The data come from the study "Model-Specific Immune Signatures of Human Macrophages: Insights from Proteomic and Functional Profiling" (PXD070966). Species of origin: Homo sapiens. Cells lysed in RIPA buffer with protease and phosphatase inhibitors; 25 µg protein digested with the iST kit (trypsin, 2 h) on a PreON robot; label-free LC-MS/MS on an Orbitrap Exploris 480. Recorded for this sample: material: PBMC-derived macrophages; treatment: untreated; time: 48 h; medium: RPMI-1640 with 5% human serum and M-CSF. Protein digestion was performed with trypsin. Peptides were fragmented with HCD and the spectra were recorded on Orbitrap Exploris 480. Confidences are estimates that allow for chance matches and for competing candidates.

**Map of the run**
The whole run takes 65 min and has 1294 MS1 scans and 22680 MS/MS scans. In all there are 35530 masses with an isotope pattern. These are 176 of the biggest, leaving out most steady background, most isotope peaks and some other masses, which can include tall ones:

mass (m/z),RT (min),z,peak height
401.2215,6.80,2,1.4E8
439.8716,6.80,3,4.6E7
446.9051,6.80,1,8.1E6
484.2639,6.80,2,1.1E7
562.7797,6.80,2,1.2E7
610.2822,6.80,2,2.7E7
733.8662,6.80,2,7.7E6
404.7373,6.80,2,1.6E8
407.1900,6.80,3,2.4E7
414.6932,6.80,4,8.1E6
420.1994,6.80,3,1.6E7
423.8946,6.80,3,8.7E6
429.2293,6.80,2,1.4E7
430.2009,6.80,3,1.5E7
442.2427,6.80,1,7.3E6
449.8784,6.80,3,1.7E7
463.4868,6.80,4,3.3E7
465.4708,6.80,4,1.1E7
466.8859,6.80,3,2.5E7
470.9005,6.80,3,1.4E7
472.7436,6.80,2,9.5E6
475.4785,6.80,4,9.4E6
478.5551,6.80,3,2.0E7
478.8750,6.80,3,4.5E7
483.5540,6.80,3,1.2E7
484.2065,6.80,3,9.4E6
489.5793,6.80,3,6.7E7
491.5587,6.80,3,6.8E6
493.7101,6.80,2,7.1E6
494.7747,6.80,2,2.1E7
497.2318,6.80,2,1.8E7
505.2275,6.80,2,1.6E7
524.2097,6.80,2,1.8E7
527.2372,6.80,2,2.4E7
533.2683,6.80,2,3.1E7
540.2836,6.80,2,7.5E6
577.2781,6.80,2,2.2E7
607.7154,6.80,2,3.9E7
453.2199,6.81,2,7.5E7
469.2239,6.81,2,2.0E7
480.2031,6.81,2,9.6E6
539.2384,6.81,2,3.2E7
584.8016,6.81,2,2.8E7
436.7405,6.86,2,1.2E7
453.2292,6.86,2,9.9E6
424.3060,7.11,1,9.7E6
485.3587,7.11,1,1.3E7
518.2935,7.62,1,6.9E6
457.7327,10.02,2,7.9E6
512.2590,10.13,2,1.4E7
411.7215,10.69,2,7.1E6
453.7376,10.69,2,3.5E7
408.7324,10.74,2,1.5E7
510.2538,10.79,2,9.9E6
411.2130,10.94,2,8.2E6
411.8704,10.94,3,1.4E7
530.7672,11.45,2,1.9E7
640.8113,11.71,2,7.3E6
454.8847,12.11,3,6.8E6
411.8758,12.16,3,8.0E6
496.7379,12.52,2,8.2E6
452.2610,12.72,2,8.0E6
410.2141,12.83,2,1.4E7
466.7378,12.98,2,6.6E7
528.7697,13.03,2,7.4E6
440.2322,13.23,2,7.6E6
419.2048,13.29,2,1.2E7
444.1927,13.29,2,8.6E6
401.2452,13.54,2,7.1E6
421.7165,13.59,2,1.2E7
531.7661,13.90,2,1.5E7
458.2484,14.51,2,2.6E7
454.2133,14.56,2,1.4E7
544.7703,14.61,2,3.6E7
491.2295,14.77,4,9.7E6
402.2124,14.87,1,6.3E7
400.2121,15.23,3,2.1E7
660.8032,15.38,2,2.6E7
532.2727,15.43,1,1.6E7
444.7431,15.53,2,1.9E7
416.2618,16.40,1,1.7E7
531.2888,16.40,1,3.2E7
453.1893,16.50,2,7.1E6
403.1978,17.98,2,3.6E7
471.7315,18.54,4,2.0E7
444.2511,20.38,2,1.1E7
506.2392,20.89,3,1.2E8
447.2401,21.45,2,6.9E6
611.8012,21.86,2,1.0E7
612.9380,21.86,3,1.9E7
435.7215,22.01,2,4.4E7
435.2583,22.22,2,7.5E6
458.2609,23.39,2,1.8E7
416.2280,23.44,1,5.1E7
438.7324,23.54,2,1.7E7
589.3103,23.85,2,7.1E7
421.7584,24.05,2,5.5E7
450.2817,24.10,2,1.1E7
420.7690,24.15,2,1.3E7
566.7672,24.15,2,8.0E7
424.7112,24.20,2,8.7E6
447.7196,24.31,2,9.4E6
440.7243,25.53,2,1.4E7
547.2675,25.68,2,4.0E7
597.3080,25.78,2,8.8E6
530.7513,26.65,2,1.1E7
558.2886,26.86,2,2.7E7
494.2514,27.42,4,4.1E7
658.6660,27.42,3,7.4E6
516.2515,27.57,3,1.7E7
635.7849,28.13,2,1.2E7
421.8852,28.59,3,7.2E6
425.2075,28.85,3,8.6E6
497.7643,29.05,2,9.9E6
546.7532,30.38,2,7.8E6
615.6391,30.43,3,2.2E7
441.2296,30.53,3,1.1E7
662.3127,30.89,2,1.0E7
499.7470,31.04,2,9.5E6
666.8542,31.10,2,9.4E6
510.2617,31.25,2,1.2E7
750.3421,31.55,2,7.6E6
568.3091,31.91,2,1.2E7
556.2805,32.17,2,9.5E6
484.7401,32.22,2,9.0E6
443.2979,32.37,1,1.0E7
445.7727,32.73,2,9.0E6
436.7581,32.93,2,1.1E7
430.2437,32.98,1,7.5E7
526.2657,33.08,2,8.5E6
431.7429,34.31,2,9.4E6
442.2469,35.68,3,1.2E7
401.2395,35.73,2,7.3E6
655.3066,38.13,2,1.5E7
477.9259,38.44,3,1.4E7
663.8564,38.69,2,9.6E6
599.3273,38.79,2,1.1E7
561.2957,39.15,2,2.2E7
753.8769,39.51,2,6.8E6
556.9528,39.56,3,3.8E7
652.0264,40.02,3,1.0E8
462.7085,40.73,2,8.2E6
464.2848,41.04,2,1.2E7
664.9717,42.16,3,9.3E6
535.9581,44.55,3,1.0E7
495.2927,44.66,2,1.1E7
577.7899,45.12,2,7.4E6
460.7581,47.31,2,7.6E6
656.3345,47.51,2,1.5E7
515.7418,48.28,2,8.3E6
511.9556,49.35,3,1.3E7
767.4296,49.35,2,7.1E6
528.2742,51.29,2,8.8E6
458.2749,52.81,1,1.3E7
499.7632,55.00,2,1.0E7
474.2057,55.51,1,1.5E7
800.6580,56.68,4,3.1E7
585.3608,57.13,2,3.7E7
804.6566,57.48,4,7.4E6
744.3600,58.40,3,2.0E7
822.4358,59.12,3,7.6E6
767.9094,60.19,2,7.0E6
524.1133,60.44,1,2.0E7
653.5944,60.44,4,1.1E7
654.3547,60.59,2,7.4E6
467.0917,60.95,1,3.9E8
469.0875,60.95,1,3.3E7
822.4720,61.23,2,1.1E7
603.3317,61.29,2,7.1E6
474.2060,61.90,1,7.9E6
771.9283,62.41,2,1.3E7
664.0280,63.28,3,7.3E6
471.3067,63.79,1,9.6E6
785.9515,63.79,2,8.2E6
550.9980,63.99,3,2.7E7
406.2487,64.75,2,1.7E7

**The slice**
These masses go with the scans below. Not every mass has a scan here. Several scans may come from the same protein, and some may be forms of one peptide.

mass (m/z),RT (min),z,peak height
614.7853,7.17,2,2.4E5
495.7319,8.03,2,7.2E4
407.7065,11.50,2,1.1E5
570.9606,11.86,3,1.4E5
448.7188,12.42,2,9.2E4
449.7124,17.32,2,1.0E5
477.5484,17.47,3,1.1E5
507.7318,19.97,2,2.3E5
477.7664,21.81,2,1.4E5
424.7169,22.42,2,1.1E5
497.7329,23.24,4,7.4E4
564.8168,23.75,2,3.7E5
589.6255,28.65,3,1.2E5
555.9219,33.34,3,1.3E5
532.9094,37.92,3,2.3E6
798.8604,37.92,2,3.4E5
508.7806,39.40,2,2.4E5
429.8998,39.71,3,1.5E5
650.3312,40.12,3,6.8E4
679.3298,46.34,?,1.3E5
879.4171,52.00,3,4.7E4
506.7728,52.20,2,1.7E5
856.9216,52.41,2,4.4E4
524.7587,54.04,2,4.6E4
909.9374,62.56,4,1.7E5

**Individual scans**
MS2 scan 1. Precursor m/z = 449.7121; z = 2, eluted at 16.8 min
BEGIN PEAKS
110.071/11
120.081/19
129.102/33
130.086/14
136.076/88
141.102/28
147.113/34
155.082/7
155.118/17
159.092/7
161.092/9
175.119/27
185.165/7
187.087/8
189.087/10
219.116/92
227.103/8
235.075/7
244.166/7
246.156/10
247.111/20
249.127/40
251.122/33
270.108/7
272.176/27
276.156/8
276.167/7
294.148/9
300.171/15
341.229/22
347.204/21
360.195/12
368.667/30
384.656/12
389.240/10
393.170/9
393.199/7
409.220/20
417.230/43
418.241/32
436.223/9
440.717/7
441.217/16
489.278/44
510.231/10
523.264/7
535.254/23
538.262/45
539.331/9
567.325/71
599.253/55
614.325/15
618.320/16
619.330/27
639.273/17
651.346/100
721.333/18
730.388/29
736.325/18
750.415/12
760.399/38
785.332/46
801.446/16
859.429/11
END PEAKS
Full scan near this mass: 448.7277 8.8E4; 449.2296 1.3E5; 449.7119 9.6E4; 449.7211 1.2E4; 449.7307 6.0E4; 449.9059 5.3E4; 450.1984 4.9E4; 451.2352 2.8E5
Best match: LWM(diox)AAM(ox)K
Assignment confidence: 0.90
Lower-ranked matches: none
Interpreted peaks:
mz,ion
129.102,y1-18
130.086,y1-17
147.113,y1
159.092,immonium W
272.176,a2
294.148,y2
300.171,b2
384.656,y6-17(2+)
393.170,y6(2+)
436.223,y4
535.254,y5-64
599.253,y5
721.333,y6-64
785.332,y6

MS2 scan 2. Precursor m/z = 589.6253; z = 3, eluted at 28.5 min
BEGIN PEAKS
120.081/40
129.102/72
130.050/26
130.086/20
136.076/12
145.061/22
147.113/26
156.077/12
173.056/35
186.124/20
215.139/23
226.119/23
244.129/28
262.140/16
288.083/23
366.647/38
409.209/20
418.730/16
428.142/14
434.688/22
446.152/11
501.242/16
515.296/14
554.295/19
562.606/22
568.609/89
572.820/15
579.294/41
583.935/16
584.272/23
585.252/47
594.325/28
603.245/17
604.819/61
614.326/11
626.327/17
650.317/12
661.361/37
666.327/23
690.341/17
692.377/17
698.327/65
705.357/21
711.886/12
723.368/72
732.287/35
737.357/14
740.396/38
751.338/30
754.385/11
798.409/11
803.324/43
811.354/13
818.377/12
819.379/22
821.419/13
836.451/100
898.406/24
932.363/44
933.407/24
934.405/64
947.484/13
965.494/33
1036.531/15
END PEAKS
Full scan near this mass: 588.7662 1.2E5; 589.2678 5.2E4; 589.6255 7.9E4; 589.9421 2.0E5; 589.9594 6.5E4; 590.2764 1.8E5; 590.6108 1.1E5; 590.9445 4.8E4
Best match: DGDGTITTK(cam)ELGTVM(ox)R
Assignment confidence: 0.75
Lower-ranked matches: none
Interpreted peaks:
mz,ion
145.061,a2
173.056,b2
288.083,b3
428.142,b5-18
446.152,b5
515.296,y5-64
554.295,y9(2+)
572.820,y10-64(2+)
579.294,y5
604.819,y10(2+)
661.361,y11(2+)
692.377,y6
711.886,y12(2+)
740.396,y13(2+)
821.419,y7

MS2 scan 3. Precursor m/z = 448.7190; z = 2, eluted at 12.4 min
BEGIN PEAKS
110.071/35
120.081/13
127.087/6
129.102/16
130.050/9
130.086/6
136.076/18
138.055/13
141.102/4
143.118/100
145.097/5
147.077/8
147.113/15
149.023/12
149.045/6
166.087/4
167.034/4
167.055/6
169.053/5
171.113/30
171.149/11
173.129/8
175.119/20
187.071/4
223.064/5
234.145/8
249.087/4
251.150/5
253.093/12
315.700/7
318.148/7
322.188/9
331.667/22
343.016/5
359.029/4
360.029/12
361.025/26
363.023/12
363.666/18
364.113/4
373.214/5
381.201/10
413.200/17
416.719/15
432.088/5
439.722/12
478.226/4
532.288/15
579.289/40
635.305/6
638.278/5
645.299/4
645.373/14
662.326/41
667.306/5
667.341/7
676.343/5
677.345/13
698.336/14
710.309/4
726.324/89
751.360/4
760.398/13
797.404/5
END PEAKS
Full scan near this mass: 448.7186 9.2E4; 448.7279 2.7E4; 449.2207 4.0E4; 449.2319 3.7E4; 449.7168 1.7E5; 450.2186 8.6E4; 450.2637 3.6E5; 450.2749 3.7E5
Best match: AVM(ox)EQFR
Assignment confidence: 0.95
Lower-ranked matches: none
Interpreted peaks:
mz,ion
120.081,immonium F
143.118,a2
171.113,b2
175.119,y1
318.148,b3
322.188,y2
331.667,y5-64(2+)
363.666,y5(2+)
381.201,y6-64(2+)
413.200,y6(2+)
416.719,precursor-64(2+)
579.289,y4
662.326,y5-64
726.324,y5

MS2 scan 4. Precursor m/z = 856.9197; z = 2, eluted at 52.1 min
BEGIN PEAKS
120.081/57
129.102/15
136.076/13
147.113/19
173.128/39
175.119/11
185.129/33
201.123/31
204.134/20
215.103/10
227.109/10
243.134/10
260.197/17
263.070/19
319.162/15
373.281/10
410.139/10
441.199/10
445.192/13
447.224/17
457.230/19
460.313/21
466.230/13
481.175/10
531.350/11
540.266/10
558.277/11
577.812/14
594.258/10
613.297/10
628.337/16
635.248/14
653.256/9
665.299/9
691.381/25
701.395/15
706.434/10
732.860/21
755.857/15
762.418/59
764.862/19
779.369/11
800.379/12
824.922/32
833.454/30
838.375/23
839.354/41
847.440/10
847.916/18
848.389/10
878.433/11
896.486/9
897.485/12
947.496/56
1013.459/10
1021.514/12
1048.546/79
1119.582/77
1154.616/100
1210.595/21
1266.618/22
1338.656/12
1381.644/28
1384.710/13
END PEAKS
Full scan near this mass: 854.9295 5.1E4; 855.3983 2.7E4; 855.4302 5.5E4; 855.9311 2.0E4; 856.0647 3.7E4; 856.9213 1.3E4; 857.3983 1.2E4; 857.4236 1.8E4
Best match: LAFDM(ox)ATNAAC(cam)ASLLK
Assignment confidence: 0.99
Lower-ranked matches: none
Interpreted peaks:
mz,ion
120.081,immonium F
129.102,y1-18
147.113,y1
173.128,SL-28 internal
185.129,b2
201.123,SL internal
260.197,y2
263.070,DM(ox) internal
373.281,y3
410.139,FDM(ox) internal
447.224,b4
460.313,y4
481.175,AFDM(ox) internal
531.350,y5
594.258,b5
665.299,b6
691.381,y6
732.860,y14-64(2+)
755.857,y14-18(2+)
762.418,y7
764.862,y14(2+)
800.379,y15(2+)
824.922,precursor-64(2+)
833.454,y8
847.916,precursor-18(2+)
947.496,y9
1048.546,y10
1119.582,y11
1266.618,y12
1381.644,y13
Probable second peptide in the scan: VDIETPNLEGTLTGPR (2+, m/z 856.45): y1 175.119, b2 215.103, b4 457.230, b5 558.277, y7 701.395, y11 1154.616, y13 1384.710

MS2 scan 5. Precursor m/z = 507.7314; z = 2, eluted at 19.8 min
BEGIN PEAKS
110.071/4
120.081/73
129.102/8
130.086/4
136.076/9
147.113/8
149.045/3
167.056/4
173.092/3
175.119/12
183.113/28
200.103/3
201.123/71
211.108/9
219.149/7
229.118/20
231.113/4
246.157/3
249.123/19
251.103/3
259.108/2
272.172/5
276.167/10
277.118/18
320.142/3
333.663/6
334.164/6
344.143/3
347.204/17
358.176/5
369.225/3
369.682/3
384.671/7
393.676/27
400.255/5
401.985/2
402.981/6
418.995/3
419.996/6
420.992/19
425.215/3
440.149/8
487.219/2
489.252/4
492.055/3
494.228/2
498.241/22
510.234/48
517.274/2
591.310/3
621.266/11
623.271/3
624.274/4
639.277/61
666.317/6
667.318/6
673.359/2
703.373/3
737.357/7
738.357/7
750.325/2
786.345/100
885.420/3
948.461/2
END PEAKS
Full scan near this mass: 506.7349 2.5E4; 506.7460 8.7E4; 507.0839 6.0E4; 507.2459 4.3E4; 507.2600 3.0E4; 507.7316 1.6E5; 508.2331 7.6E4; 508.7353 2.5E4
Best match: EVFEM(diox)ATR
Assignment confidence: 0.90
Lower-ranked matches: none
Interpreted peaks:
mz,ion
120.081,immonium F
173.092,AT internal
175.119,y1
201.123,a2
211.108,b2-18
229.118,b2
249.123,FE-28 internal
259.108,FE-18 internal
276.167,y2
277.118,FE internal
320.142,y5(2+)
347.204,y3
358.176,b3-18
384.671,y6-18(2+)
393.676,y6(2+)
440.149,FEM(diox) internal
487.219,b4-18
510.234,y4
621.266,y5-18
639.277,y5
786.345,y6
885.420,y7

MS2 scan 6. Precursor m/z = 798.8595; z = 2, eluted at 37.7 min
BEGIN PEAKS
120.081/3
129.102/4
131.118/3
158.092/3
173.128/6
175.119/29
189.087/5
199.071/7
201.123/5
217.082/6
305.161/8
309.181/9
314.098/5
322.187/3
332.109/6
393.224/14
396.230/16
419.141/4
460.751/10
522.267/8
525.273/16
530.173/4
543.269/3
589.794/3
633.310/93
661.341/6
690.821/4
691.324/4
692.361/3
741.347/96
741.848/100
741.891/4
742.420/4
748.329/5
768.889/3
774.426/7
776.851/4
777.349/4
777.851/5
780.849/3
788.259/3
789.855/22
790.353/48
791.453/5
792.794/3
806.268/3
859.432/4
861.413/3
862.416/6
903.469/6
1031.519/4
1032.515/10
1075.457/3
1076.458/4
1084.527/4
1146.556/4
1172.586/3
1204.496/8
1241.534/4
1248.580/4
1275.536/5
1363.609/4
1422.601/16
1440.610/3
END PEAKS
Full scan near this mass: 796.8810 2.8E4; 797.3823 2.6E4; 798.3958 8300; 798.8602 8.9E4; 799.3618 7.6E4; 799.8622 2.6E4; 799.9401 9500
Best match: DTDSEEEIREAFR
Assignment confidence: 0.99
Lower-ranked matches: none
Interpreted peaks:
mz,ion
120.081,immonium F
158.092,y1-17
175.119,y1
189.087,a2
199.071,b2-18
217.082,b2
305.161,y2-17
314.098,b3-18
322.187,y2
332.109,b3
393.224,y3
396.230,y6(2+)
419.141,b4
460.751,y7(2+)
522.267,y4
525.273,y8(2+)
530.173,b5-18
589.794,y9(2+)
633.310,y10(2+)
661.341,y5-17
690.821,y11(2+)
691.324,y11(2+)+i
741.347,y12(2+)
741.848,y12(2+)+i
774.426,y6-17
788.259,b7-18
789.855,precursor-18(2+)
790.353,precursor-17(2+)
791.453,y6
806.268,b7
903.469,y7-17
1031.519,y8-18
1032.515,y8-17
1075.457,b9
1204.496,b10
1248.580,y10-17
1275.536,b11
1363.609,y11-17
1422.601,b12

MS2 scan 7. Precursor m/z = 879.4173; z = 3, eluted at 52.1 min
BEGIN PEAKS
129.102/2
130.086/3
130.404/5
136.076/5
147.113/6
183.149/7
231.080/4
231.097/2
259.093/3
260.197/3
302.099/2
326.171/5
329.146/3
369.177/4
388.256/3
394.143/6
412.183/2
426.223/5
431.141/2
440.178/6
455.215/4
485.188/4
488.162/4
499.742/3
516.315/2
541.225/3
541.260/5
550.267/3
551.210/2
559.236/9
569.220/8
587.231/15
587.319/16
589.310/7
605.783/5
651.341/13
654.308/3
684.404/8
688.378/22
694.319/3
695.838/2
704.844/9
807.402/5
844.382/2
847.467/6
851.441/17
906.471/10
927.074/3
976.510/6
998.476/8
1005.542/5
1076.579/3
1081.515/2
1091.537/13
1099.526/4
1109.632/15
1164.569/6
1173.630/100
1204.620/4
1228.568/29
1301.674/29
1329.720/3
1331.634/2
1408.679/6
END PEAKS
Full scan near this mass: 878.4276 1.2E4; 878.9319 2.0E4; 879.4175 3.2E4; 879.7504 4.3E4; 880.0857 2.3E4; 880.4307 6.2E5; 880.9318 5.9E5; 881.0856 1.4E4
Best match: not identified

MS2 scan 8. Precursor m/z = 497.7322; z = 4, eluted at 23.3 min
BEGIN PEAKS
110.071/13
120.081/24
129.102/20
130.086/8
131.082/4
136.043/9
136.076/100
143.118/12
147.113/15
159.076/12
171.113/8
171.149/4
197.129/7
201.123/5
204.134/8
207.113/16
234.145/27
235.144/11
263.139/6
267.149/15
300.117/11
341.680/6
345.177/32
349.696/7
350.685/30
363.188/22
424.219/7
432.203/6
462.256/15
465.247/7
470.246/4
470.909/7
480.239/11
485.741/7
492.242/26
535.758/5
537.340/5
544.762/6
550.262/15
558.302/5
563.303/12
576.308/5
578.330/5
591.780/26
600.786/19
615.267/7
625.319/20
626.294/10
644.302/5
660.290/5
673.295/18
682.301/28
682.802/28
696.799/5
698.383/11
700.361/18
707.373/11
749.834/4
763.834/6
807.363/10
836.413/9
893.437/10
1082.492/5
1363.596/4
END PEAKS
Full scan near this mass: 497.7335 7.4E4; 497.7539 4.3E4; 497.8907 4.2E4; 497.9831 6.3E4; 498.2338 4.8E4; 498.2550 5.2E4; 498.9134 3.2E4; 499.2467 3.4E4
Best match: AVIHYRDDETM(diox)YVESK
Assignment confidence: 0.90
Lower-ranked matches: none
Interpreted peaks:
mz,ion
110.071,immonium H
129.102,y1-18
130.086,y1-17
136.076,immonium Y
143.118,a2
147.113,y1
171.113,b2
234.145,y2
235.144,YV-28 internal
263.139,YV internal
345.177,y3-18
363.188,y3
462.256,y4
485.741,b8(2+)
550.262,b9(2+)
591.780,b10-18(2+)
600.786,b10(2+)
625.319,y5
673.295,b11-18(2+)
682.301,b11(2+)
682.802,b11(2+)+i
763.834,b12(2+)
1082.492,b9-17
1363.596,b11

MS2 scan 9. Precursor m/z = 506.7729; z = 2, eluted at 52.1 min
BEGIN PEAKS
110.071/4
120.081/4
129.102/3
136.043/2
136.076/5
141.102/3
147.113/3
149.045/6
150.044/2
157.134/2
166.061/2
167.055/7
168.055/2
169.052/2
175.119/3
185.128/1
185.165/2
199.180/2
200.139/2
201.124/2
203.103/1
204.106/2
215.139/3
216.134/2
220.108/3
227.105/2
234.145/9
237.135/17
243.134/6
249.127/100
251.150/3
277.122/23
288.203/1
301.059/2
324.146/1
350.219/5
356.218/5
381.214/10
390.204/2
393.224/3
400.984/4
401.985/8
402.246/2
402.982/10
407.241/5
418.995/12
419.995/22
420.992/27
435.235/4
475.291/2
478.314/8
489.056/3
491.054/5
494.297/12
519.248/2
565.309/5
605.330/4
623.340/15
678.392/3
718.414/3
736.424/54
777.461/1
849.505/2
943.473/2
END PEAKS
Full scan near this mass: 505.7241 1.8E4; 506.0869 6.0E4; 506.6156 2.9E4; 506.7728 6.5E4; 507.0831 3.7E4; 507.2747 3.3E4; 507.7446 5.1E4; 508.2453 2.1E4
Best match: M(diox)ILELFSK
Assignment confidence: 0.90
Lower-ranked matches: none
Interpreted peaks:
mz,ion
120.081,immonium F
129.102,y1-18
136.043,a1
147.113,y1
215.139,LE-28 internal
216.134,y2-18
234.145,y2
243.134,LE internal
249.127,a2
277.122,b2
356.218,ILE internal
381.214,y3
390.204,b3
494.297,y4
519.248,b4
605.330,y5-18
623.340,y5
718.414,y6-18
736.424,y6
849.505,y7

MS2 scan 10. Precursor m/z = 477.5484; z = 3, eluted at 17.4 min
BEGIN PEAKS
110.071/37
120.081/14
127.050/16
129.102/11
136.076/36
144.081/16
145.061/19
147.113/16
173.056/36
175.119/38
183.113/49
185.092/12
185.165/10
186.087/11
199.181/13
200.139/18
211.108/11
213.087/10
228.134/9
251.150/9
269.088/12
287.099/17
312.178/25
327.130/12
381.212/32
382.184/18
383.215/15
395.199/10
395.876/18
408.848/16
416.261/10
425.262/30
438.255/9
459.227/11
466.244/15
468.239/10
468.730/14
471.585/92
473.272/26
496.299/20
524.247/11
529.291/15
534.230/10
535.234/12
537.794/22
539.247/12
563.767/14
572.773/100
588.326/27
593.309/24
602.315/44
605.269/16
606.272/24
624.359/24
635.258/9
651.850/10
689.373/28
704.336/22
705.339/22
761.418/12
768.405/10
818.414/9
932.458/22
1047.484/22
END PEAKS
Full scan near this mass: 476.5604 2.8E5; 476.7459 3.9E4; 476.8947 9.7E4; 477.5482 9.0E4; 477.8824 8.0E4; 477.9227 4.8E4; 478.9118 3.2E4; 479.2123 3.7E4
Best match: DGNPDNETYLHR
Assignment confidence: 0.99
Lower-ranked matches: none
Interpreted peaks:
mz,ion
110.071,immonium H
136.076,immonium Y
145.061,a2
173.056,b2
175.119,y1
269.088,b3-18
287.099,b3
312.178,y2
327.130,NPD internal
382.184,y9(3+)
425.262,y3
524.247,y8(2+)
563.767,y9-18(2+)
572.773,y9(2+)
588.326,y4
689.373,y5
818.414,y6
932.458,y7
1047.484,y8
Probable second peptide in the scan: QVEEALHQLHAR (3+, m/z 477.59): b2 228.134, y3 383.215, y4 496.299, y5 624.359, y6 761.418

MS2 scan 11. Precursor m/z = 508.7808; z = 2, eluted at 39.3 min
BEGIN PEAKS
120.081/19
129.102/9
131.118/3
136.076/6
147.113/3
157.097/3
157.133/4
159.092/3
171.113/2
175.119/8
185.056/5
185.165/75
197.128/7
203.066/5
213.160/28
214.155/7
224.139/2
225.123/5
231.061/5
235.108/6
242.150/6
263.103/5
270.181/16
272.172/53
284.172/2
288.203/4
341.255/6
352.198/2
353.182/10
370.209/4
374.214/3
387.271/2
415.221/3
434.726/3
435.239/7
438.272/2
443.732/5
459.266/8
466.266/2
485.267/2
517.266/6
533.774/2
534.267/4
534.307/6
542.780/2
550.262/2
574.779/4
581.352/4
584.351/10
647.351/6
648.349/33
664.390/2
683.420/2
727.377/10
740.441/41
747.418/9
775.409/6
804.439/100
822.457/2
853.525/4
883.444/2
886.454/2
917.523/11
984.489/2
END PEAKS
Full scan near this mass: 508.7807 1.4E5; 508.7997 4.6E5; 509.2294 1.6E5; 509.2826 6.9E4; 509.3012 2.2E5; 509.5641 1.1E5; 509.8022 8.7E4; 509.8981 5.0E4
Best match: QLQEKGWK
Assignment confidence: 0.70
Lower-ranked matches: LQQNISWK (0.20)
Interpreted peaks, assuming the first:
mz,ion
129.102,y1-18
147.113,y1
159.092,immonium W
214.155,a2
224.139,b2-18
225.123,b2-17
242.150,b2
352.198,b3-18
353.182,b3-17
370.209,b3
647.351,y5
775.409,y6
Probable second peptide in the scan: VLGVNVM(ox)LR (2+, m/z 508.80): y1 175.119, b2 213.160, b3 270.181, y2 288.203, y3 435.239, y4 534.307, y5 648.349, y6 747.418, y7 804.439, y8 917.523

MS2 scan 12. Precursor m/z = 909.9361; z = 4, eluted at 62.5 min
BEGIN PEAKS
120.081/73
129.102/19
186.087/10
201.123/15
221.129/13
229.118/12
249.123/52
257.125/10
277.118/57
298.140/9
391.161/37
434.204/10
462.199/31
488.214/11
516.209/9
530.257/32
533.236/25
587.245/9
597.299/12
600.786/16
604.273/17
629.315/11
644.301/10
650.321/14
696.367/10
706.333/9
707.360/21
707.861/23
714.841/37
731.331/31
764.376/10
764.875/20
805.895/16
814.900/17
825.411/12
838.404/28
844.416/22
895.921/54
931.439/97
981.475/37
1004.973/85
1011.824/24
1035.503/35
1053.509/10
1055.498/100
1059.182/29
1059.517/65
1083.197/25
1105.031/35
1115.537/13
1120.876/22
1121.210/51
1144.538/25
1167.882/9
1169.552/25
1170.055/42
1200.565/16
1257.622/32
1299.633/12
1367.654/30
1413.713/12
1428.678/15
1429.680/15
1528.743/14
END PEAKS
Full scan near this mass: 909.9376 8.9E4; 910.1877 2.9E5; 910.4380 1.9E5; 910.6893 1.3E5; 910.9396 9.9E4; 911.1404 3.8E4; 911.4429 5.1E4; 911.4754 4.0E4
Best match: FENAAAGNKPEAVEVTFADFDGVLYHISNPNGDK
Assignment confidence: 0.99
Lower-ranked matches: none
Interpreted peaks:
mz,ion
120.081,immonium F
129.102,y1-18
186.087,NA internal
201.123,VT internal
229.118,VE internal
249.123,a2
257.125,NAA internal
277.118,b2
298.140,PEA internal
391.161,b3
434.204,a4
462.199,b4
516.209,b5-17
530.257,y5
533.236,b5
587.245,b6-17
600.786,b12(2+)
604.273,b6
629.315,y11(2+)
644.301,y6
650.321,b13(2+)
706.333,b14-17(2+)
707.360,y13(2+)
707.861,y13(2+)+i
714.841,b14(2+)
731.331,y7
764.376,b15(2+)
764.875,y14(2+)
805.895,b16-18(2+)
814.900,b16(2+)
838.404,y15(2+)
844.416,y8
895.921,y16(2+)
931.439,y17(2+)
981.475,y9
1004.973,y18(2+)
1011.824,y28(3+)
1035.503,y29(3+)
1055.498,y19(2+)
1059.182,y30(3+)
1059.517,y30(3+)+i
1105.031,y20(2+)
1120.876,y32(3+)
1121.210,y32(3+)+i
1144.538,y10
1169.552,y21(2+)
1170.055,y21(2+)+i
1200.565,b12
1257.622,y11
1299.633,b13
1367.654,y25(2+)
1413.713,y13
1428.678,b14
1429.680,b14+i
1528.743,y14

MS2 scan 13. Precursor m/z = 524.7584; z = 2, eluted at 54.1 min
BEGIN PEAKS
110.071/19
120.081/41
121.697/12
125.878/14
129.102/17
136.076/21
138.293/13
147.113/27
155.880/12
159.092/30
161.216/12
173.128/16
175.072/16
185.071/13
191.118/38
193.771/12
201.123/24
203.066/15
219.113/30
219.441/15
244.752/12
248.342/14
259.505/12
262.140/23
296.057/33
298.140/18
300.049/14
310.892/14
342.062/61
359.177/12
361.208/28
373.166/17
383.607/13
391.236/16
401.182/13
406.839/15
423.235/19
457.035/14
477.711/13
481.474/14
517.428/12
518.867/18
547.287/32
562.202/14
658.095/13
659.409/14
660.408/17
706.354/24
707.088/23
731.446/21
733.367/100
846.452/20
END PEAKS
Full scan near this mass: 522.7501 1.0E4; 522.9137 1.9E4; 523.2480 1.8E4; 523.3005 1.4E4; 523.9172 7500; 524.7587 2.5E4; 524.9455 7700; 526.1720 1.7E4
Best match: DSIWWVDK
Assignment confidence: 0.99
Lower-ranked matches: none
Interpreted peaks:
mz,ion
129.102,y1-18
147.113,y1
159.092,immonium W
175.072,a2
203.066,b2
262.140,y2
298.140,b3-18
361.208,y3
401.182,WVD internal
547.287,y4
733.367,y5
846.452,y6

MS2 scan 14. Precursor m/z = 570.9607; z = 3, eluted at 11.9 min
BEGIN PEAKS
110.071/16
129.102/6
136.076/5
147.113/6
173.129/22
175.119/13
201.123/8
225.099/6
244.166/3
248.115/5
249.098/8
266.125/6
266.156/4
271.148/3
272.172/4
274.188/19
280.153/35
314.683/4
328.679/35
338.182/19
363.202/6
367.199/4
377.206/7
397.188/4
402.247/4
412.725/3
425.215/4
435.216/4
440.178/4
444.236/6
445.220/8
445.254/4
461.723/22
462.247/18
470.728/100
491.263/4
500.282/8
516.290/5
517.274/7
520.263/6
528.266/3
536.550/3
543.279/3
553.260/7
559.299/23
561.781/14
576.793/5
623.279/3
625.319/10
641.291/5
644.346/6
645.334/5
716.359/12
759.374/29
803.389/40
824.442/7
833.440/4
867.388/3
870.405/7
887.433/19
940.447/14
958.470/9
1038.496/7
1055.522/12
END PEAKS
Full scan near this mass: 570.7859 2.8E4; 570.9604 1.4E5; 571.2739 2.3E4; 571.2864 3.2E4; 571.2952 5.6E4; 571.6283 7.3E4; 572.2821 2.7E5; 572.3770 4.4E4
Best match: unknown

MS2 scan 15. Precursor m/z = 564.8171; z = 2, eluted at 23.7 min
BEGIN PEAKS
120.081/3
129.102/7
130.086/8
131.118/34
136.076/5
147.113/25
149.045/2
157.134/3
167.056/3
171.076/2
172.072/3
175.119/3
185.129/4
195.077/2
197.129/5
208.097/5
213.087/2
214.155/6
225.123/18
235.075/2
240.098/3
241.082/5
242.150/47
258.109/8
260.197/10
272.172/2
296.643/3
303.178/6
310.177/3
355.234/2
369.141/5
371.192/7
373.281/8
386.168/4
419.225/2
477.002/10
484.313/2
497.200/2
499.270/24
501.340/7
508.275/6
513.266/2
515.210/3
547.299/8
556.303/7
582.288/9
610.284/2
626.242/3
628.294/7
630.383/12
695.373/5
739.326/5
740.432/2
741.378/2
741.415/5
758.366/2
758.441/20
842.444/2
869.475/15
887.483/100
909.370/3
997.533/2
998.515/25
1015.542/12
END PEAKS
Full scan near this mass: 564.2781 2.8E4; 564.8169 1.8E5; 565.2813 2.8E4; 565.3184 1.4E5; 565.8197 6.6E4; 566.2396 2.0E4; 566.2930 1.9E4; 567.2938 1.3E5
Best match: LQEQEQLLK
Assignment confidence: 0.99
Lower-ranked matches: none
Interpreted peaks:
mz,ion
129.102,y1-18
130.086,y1-17
147.113,y1
214.155,a2
225.123,b2-17
240.098,QE-18 internal
242.150,b2
258.109,QE internal
260.197,y2
355.234,QLL internal
371.192,b3
373.281,y3
386.168,QEQ internal
484.313,y4-17
499.270,y8-18(2+)
501.340,y4
508.275,y8(2+)
515.210,QEQE internal
556.303,precursor-17(2+)
610.284,b5-18
628.294,b5
630.383,y5
739.326,b6-17
740.432,y6-18
741.415,y6-17
758.441,y6
869.475,y7-18
887.483,y7
997.533,y8-18
998.515,y8-17
1015.542,y8
Probable second peptide in the scan: GNNFLYTNGK (2+, m/z 564.28): b2 172.072, y4 419.225, y5 582.288, y6 695.373, y7 842.444

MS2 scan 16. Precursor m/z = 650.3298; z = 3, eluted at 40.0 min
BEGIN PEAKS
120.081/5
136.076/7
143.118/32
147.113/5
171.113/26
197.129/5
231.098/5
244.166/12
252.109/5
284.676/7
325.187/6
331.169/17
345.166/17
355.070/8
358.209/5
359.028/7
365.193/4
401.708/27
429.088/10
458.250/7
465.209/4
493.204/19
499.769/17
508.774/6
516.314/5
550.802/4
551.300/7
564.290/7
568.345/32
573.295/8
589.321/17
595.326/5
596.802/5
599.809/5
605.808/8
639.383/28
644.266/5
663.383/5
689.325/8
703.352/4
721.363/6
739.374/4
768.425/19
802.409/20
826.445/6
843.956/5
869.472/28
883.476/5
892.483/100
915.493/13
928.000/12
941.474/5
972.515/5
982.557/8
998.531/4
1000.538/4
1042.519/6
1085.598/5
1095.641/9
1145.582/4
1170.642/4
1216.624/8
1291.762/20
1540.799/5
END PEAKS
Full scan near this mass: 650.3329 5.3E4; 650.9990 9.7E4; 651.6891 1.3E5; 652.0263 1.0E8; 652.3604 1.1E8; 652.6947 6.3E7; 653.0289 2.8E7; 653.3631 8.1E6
Best match: NHLVSSTPATDYFLQQK
Assignment confidence: 0.90
Lower-ranked matches: none
Interpreted peaks:
mz,ion
120.081,immonium F
136.076,immonium Y
147.113,y1
252.109,b2
365.193,b3
516.314,y4
596.802,y10-18(2+)
605.808,y10(2+)
663.383,y5
721.363,b7-18
739.374,b7
826.445,y6
941.474,y7
1042.519,y8

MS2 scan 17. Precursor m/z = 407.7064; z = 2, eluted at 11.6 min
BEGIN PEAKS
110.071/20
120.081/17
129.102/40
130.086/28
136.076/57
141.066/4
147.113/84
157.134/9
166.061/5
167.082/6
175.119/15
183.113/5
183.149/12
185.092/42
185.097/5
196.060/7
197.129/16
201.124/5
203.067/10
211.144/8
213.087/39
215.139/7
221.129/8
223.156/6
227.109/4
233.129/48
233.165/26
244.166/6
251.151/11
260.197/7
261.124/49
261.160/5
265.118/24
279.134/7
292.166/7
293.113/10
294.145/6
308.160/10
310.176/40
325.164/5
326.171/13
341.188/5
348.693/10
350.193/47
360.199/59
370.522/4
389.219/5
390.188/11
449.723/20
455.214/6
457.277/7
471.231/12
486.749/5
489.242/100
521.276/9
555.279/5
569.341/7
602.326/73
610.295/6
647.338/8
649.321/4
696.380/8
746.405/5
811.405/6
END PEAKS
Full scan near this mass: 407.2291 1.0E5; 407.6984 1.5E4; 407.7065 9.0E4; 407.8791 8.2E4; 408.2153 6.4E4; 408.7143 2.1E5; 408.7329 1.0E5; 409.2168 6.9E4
Best match: DPLEGQR
Assignment confidence: 0.99
Lower-ranked matches: none
Interpreted peaks:
mz,ion
175.119,y1
185.092,a2
213.087,b2
308.160,b3-18
326.171,b3
341.188,y6-18(2+)
350.193,y6(2+)
360.199,y3
455.214,b4
471.231,y4-18
489.242,y4
602.326,y5

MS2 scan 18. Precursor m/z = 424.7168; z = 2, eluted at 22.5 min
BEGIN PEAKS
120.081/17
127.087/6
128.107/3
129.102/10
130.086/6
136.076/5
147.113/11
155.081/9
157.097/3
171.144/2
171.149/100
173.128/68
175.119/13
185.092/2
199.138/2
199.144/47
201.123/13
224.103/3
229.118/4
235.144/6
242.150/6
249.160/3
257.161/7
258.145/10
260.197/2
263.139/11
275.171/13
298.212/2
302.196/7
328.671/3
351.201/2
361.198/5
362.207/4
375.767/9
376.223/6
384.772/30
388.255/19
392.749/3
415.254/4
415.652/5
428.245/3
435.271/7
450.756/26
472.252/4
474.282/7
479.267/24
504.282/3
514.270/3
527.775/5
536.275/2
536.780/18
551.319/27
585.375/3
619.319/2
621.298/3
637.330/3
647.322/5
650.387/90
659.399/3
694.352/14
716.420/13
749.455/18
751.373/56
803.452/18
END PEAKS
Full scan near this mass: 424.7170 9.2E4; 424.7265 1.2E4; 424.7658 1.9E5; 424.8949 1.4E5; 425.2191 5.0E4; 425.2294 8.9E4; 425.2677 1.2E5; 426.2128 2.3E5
Best match: PGGSDFLR
Assignment confidence: 0.75
Lower-ranked matches: none
Interpreted peaks:
mz,ion
120.081,immonium F
127.087,a2
155.081,b2
175.119,y1
435.271,y3
619.319,y5-18
637.330,y5
694.352,y6
751.373,y7

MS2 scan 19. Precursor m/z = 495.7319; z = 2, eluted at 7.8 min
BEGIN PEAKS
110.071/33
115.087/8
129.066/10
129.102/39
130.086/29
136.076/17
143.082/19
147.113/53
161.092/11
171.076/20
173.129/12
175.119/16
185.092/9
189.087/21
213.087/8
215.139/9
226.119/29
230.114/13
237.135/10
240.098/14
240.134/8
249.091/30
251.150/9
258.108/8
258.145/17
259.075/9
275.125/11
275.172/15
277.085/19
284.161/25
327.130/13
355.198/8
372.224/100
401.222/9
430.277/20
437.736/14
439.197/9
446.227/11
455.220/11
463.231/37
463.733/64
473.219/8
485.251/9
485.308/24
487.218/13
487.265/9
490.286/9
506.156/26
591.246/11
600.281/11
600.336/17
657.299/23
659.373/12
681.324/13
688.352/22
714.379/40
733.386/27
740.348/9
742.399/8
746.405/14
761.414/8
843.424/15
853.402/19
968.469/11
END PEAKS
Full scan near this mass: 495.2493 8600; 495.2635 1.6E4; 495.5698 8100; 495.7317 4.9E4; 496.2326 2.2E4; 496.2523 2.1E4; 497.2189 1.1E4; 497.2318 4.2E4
Best match: M(ox)ENDLPQK
Assignment confidence: 0.99
Lower-ranked matches: none
Interpreted peaks:
mz,ion
129.102,y1-18
130.086,y1-17
147.113,y1
213.087,b2-64
249.091,a2
258.145,y2-17
259.075,b2-18
275.172,y2
277.085,b2
327.130,b3-64
355.198,y3-17
372.224,y3
463.733,precursor-64(2+)
485.308,y4
487.218,precursor-17(2+)
506.156,b4
600.336,y5
714.379,y6
843.424,y7

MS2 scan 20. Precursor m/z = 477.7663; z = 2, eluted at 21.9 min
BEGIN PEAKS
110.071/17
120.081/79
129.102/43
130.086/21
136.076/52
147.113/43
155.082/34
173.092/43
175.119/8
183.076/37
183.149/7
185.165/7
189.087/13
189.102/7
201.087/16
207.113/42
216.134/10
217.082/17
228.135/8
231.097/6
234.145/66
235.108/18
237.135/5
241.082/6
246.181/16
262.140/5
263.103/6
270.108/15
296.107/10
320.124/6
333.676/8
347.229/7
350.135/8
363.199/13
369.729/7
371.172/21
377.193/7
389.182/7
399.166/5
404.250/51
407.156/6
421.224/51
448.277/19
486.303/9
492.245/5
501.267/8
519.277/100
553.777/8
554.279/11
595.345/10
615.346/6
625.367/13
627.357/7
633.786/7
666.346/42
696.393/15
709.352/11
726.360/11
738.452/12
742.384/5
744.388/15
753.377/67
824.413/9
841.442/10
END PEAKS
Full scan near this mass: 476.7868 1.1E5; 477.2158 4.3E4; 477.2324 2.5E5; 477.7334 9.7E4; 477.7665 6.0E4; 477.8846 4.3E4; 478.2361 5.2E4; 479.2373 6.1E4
Best match: TDLEIHVK
Assignment confidence: 0.40
Lower-ranked matches: none
Interpreted peaks:
mz,ion
110.071,immonium H
129.102,y1-18
130.086,y1-17
147.113,y1
189.087,a2
217.082,b2
246.181,y2
369.729,y6(2+)
554.279,b5-18
625.367,y5
709.352,b6
738.452,y6

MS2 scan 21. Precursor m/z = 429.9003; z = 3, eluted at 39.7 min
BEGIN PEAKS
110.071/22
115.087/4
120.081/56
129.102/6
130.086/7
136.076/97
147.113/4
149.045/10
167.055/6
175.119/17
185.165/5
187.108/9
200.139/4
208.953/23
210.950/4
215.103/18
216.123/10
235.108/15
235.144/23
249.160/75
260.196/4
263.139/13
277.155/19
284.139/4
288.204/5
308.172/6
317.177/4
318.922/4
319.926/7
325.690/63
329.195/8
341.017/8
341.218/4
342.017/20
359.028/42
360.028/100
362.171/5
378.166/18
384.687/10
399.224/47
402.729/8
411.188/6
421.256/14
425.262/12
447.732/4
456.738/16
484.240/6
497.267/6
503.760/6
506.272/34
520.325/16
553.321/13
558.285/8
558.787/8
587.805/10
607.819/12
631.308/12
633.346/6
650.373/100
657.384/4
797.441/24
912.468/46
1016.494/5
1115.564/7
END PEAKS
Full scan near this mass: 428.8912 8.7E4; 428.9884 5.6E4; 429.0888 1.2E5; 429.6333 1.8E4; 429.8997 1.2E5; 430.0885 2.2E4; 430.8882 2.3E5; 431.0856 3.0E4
Best match: LYVDFPQHLR
Assignment confidence: 0.99
Lower-ranked matches: none
Interpreted peaks:
mz,ion
110.071,immonium H
120.081,immonium F
136.076,immonium Y
175.119,y1
187.108,VD-28 internal
215.103,VD internal
235.144,YV-28 internal
249.160,a2
263.139,YV internal
277.155,b2
288.204,y2
317.177,y5-17(2+)
325.690,y5(2+)
362.171,VDF internal
378.166,YVD internal
399.224,y6(2+)
425.262,y3
447.732,y7-18(2+)
456.738,y7(2+)
497.267,y8-18(2+)
506.272,y8(2+)
553.321,y4
587.805,y9(2+)
633.346,y5-17
650.373,y5
797.441,y6
912.468,y7

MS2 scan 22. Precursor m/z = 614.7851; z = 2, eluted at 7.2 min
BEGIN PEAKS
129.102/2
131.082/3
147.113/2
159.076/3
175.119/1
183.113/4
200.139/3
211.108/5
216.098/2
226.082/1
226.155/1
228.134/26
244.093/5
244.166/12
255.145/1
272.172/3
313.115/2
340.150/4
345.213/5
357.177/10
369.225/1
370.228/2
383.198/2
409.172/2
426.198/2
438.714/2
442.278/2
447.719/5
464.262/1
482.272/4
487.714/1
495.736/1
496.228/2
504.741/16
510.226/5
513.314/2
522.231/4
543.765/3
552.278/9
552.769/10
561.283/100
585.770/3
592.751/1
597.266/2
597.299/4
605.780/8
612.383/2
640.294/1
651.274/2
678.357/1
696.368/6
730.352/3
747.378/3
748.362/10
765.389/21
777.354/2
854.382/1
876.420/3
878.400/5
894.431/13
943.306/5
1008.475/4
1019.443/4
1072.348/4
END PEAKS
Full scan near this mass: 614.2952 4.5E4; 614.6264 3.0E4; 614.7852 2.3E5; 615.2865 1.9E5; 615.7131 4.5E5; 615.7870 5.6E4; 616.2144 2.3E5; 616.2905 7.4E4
Best match: unidentified

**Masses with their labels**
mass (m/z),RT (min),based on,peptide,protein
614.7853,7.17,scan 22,not assigned,-
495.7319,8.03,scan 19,M(ox)ENDLPQK,CD58
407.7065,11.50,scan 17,DPLEGQR,AIP
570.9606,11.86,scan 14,not assigned,-
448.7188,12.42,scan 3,AVM(ox)EQFR,STAT6
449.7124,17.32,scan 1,LWM(diox)AAM(ox)K,GSTO1
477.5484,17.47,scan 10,DGNPDNETYLHR,DDX19A (or a close relative)
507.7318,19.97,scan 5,EVFEM(diox)ATR,RHOA (or a close relative)
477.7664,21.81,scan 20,TDLEIHVK (only a guess),-
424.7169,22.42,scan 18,PGGSDFLR (uncertain),"ARPP19, if the peptide is right"
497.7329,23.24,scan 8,AVIHYRDDETM(diox)YVESK,ARPC2
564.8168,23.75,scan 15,LQEQEQLLK,GBP1
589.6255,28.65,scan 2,DGDGTITTK(cam)ELGTVM(ox)R (uncertain),"CALM1, if the peptide is right"
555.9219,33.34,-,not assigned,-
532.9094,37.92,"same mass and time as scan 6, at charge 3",DTDSEEEIREAFR,CALM1
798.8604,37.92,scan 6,DTDSEEEIREAFR,CALM1
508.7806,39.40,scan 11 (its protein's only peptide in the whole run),QLQEKGWK (uncertain),"AKAP11, if the peptide is right (rests on one peptide)"
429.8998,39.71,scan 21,LYVDFPQHLR,STAT6
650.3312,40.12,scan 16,NHLVSSTPATDYFLQQK,OSBPL8
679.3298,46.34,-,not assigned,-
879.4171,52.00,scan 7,not assigned,-
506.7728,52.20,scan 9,M(diox)ILELFSK,GSTO1
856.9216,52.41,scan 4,LAFDM(ox)ATNAAC(cam)ASLLK,OSTF1
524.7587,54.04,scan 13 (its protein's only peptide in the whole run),DSIWWVDK,SPI1 (rests on one peptide)
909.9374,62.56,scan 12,FENAAAGNKPEAVEVTFADFDGVLYHISNPNGDK,ARPC2

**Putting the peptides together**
- Scans 1 and 9: 2 peptides of Glutathione S-transferase omega-1 (GSTO1, P78417). These scans cover residues 115-122 and 201-207 of its 241 residues.
- Scans 3 and 21: 2 peptides of Signal transducer and activator of transcription 6 (STAT6, P42226). These scans cover residues 18-27 and 109-115 of its 847 residues.
- Scans 8 and 12: 2 peptides of Actin-related protein 2/3 complex subunit 2 (ARPC2, O15144). These scans cover residues 19-52 and 142-157 of its 300 residues.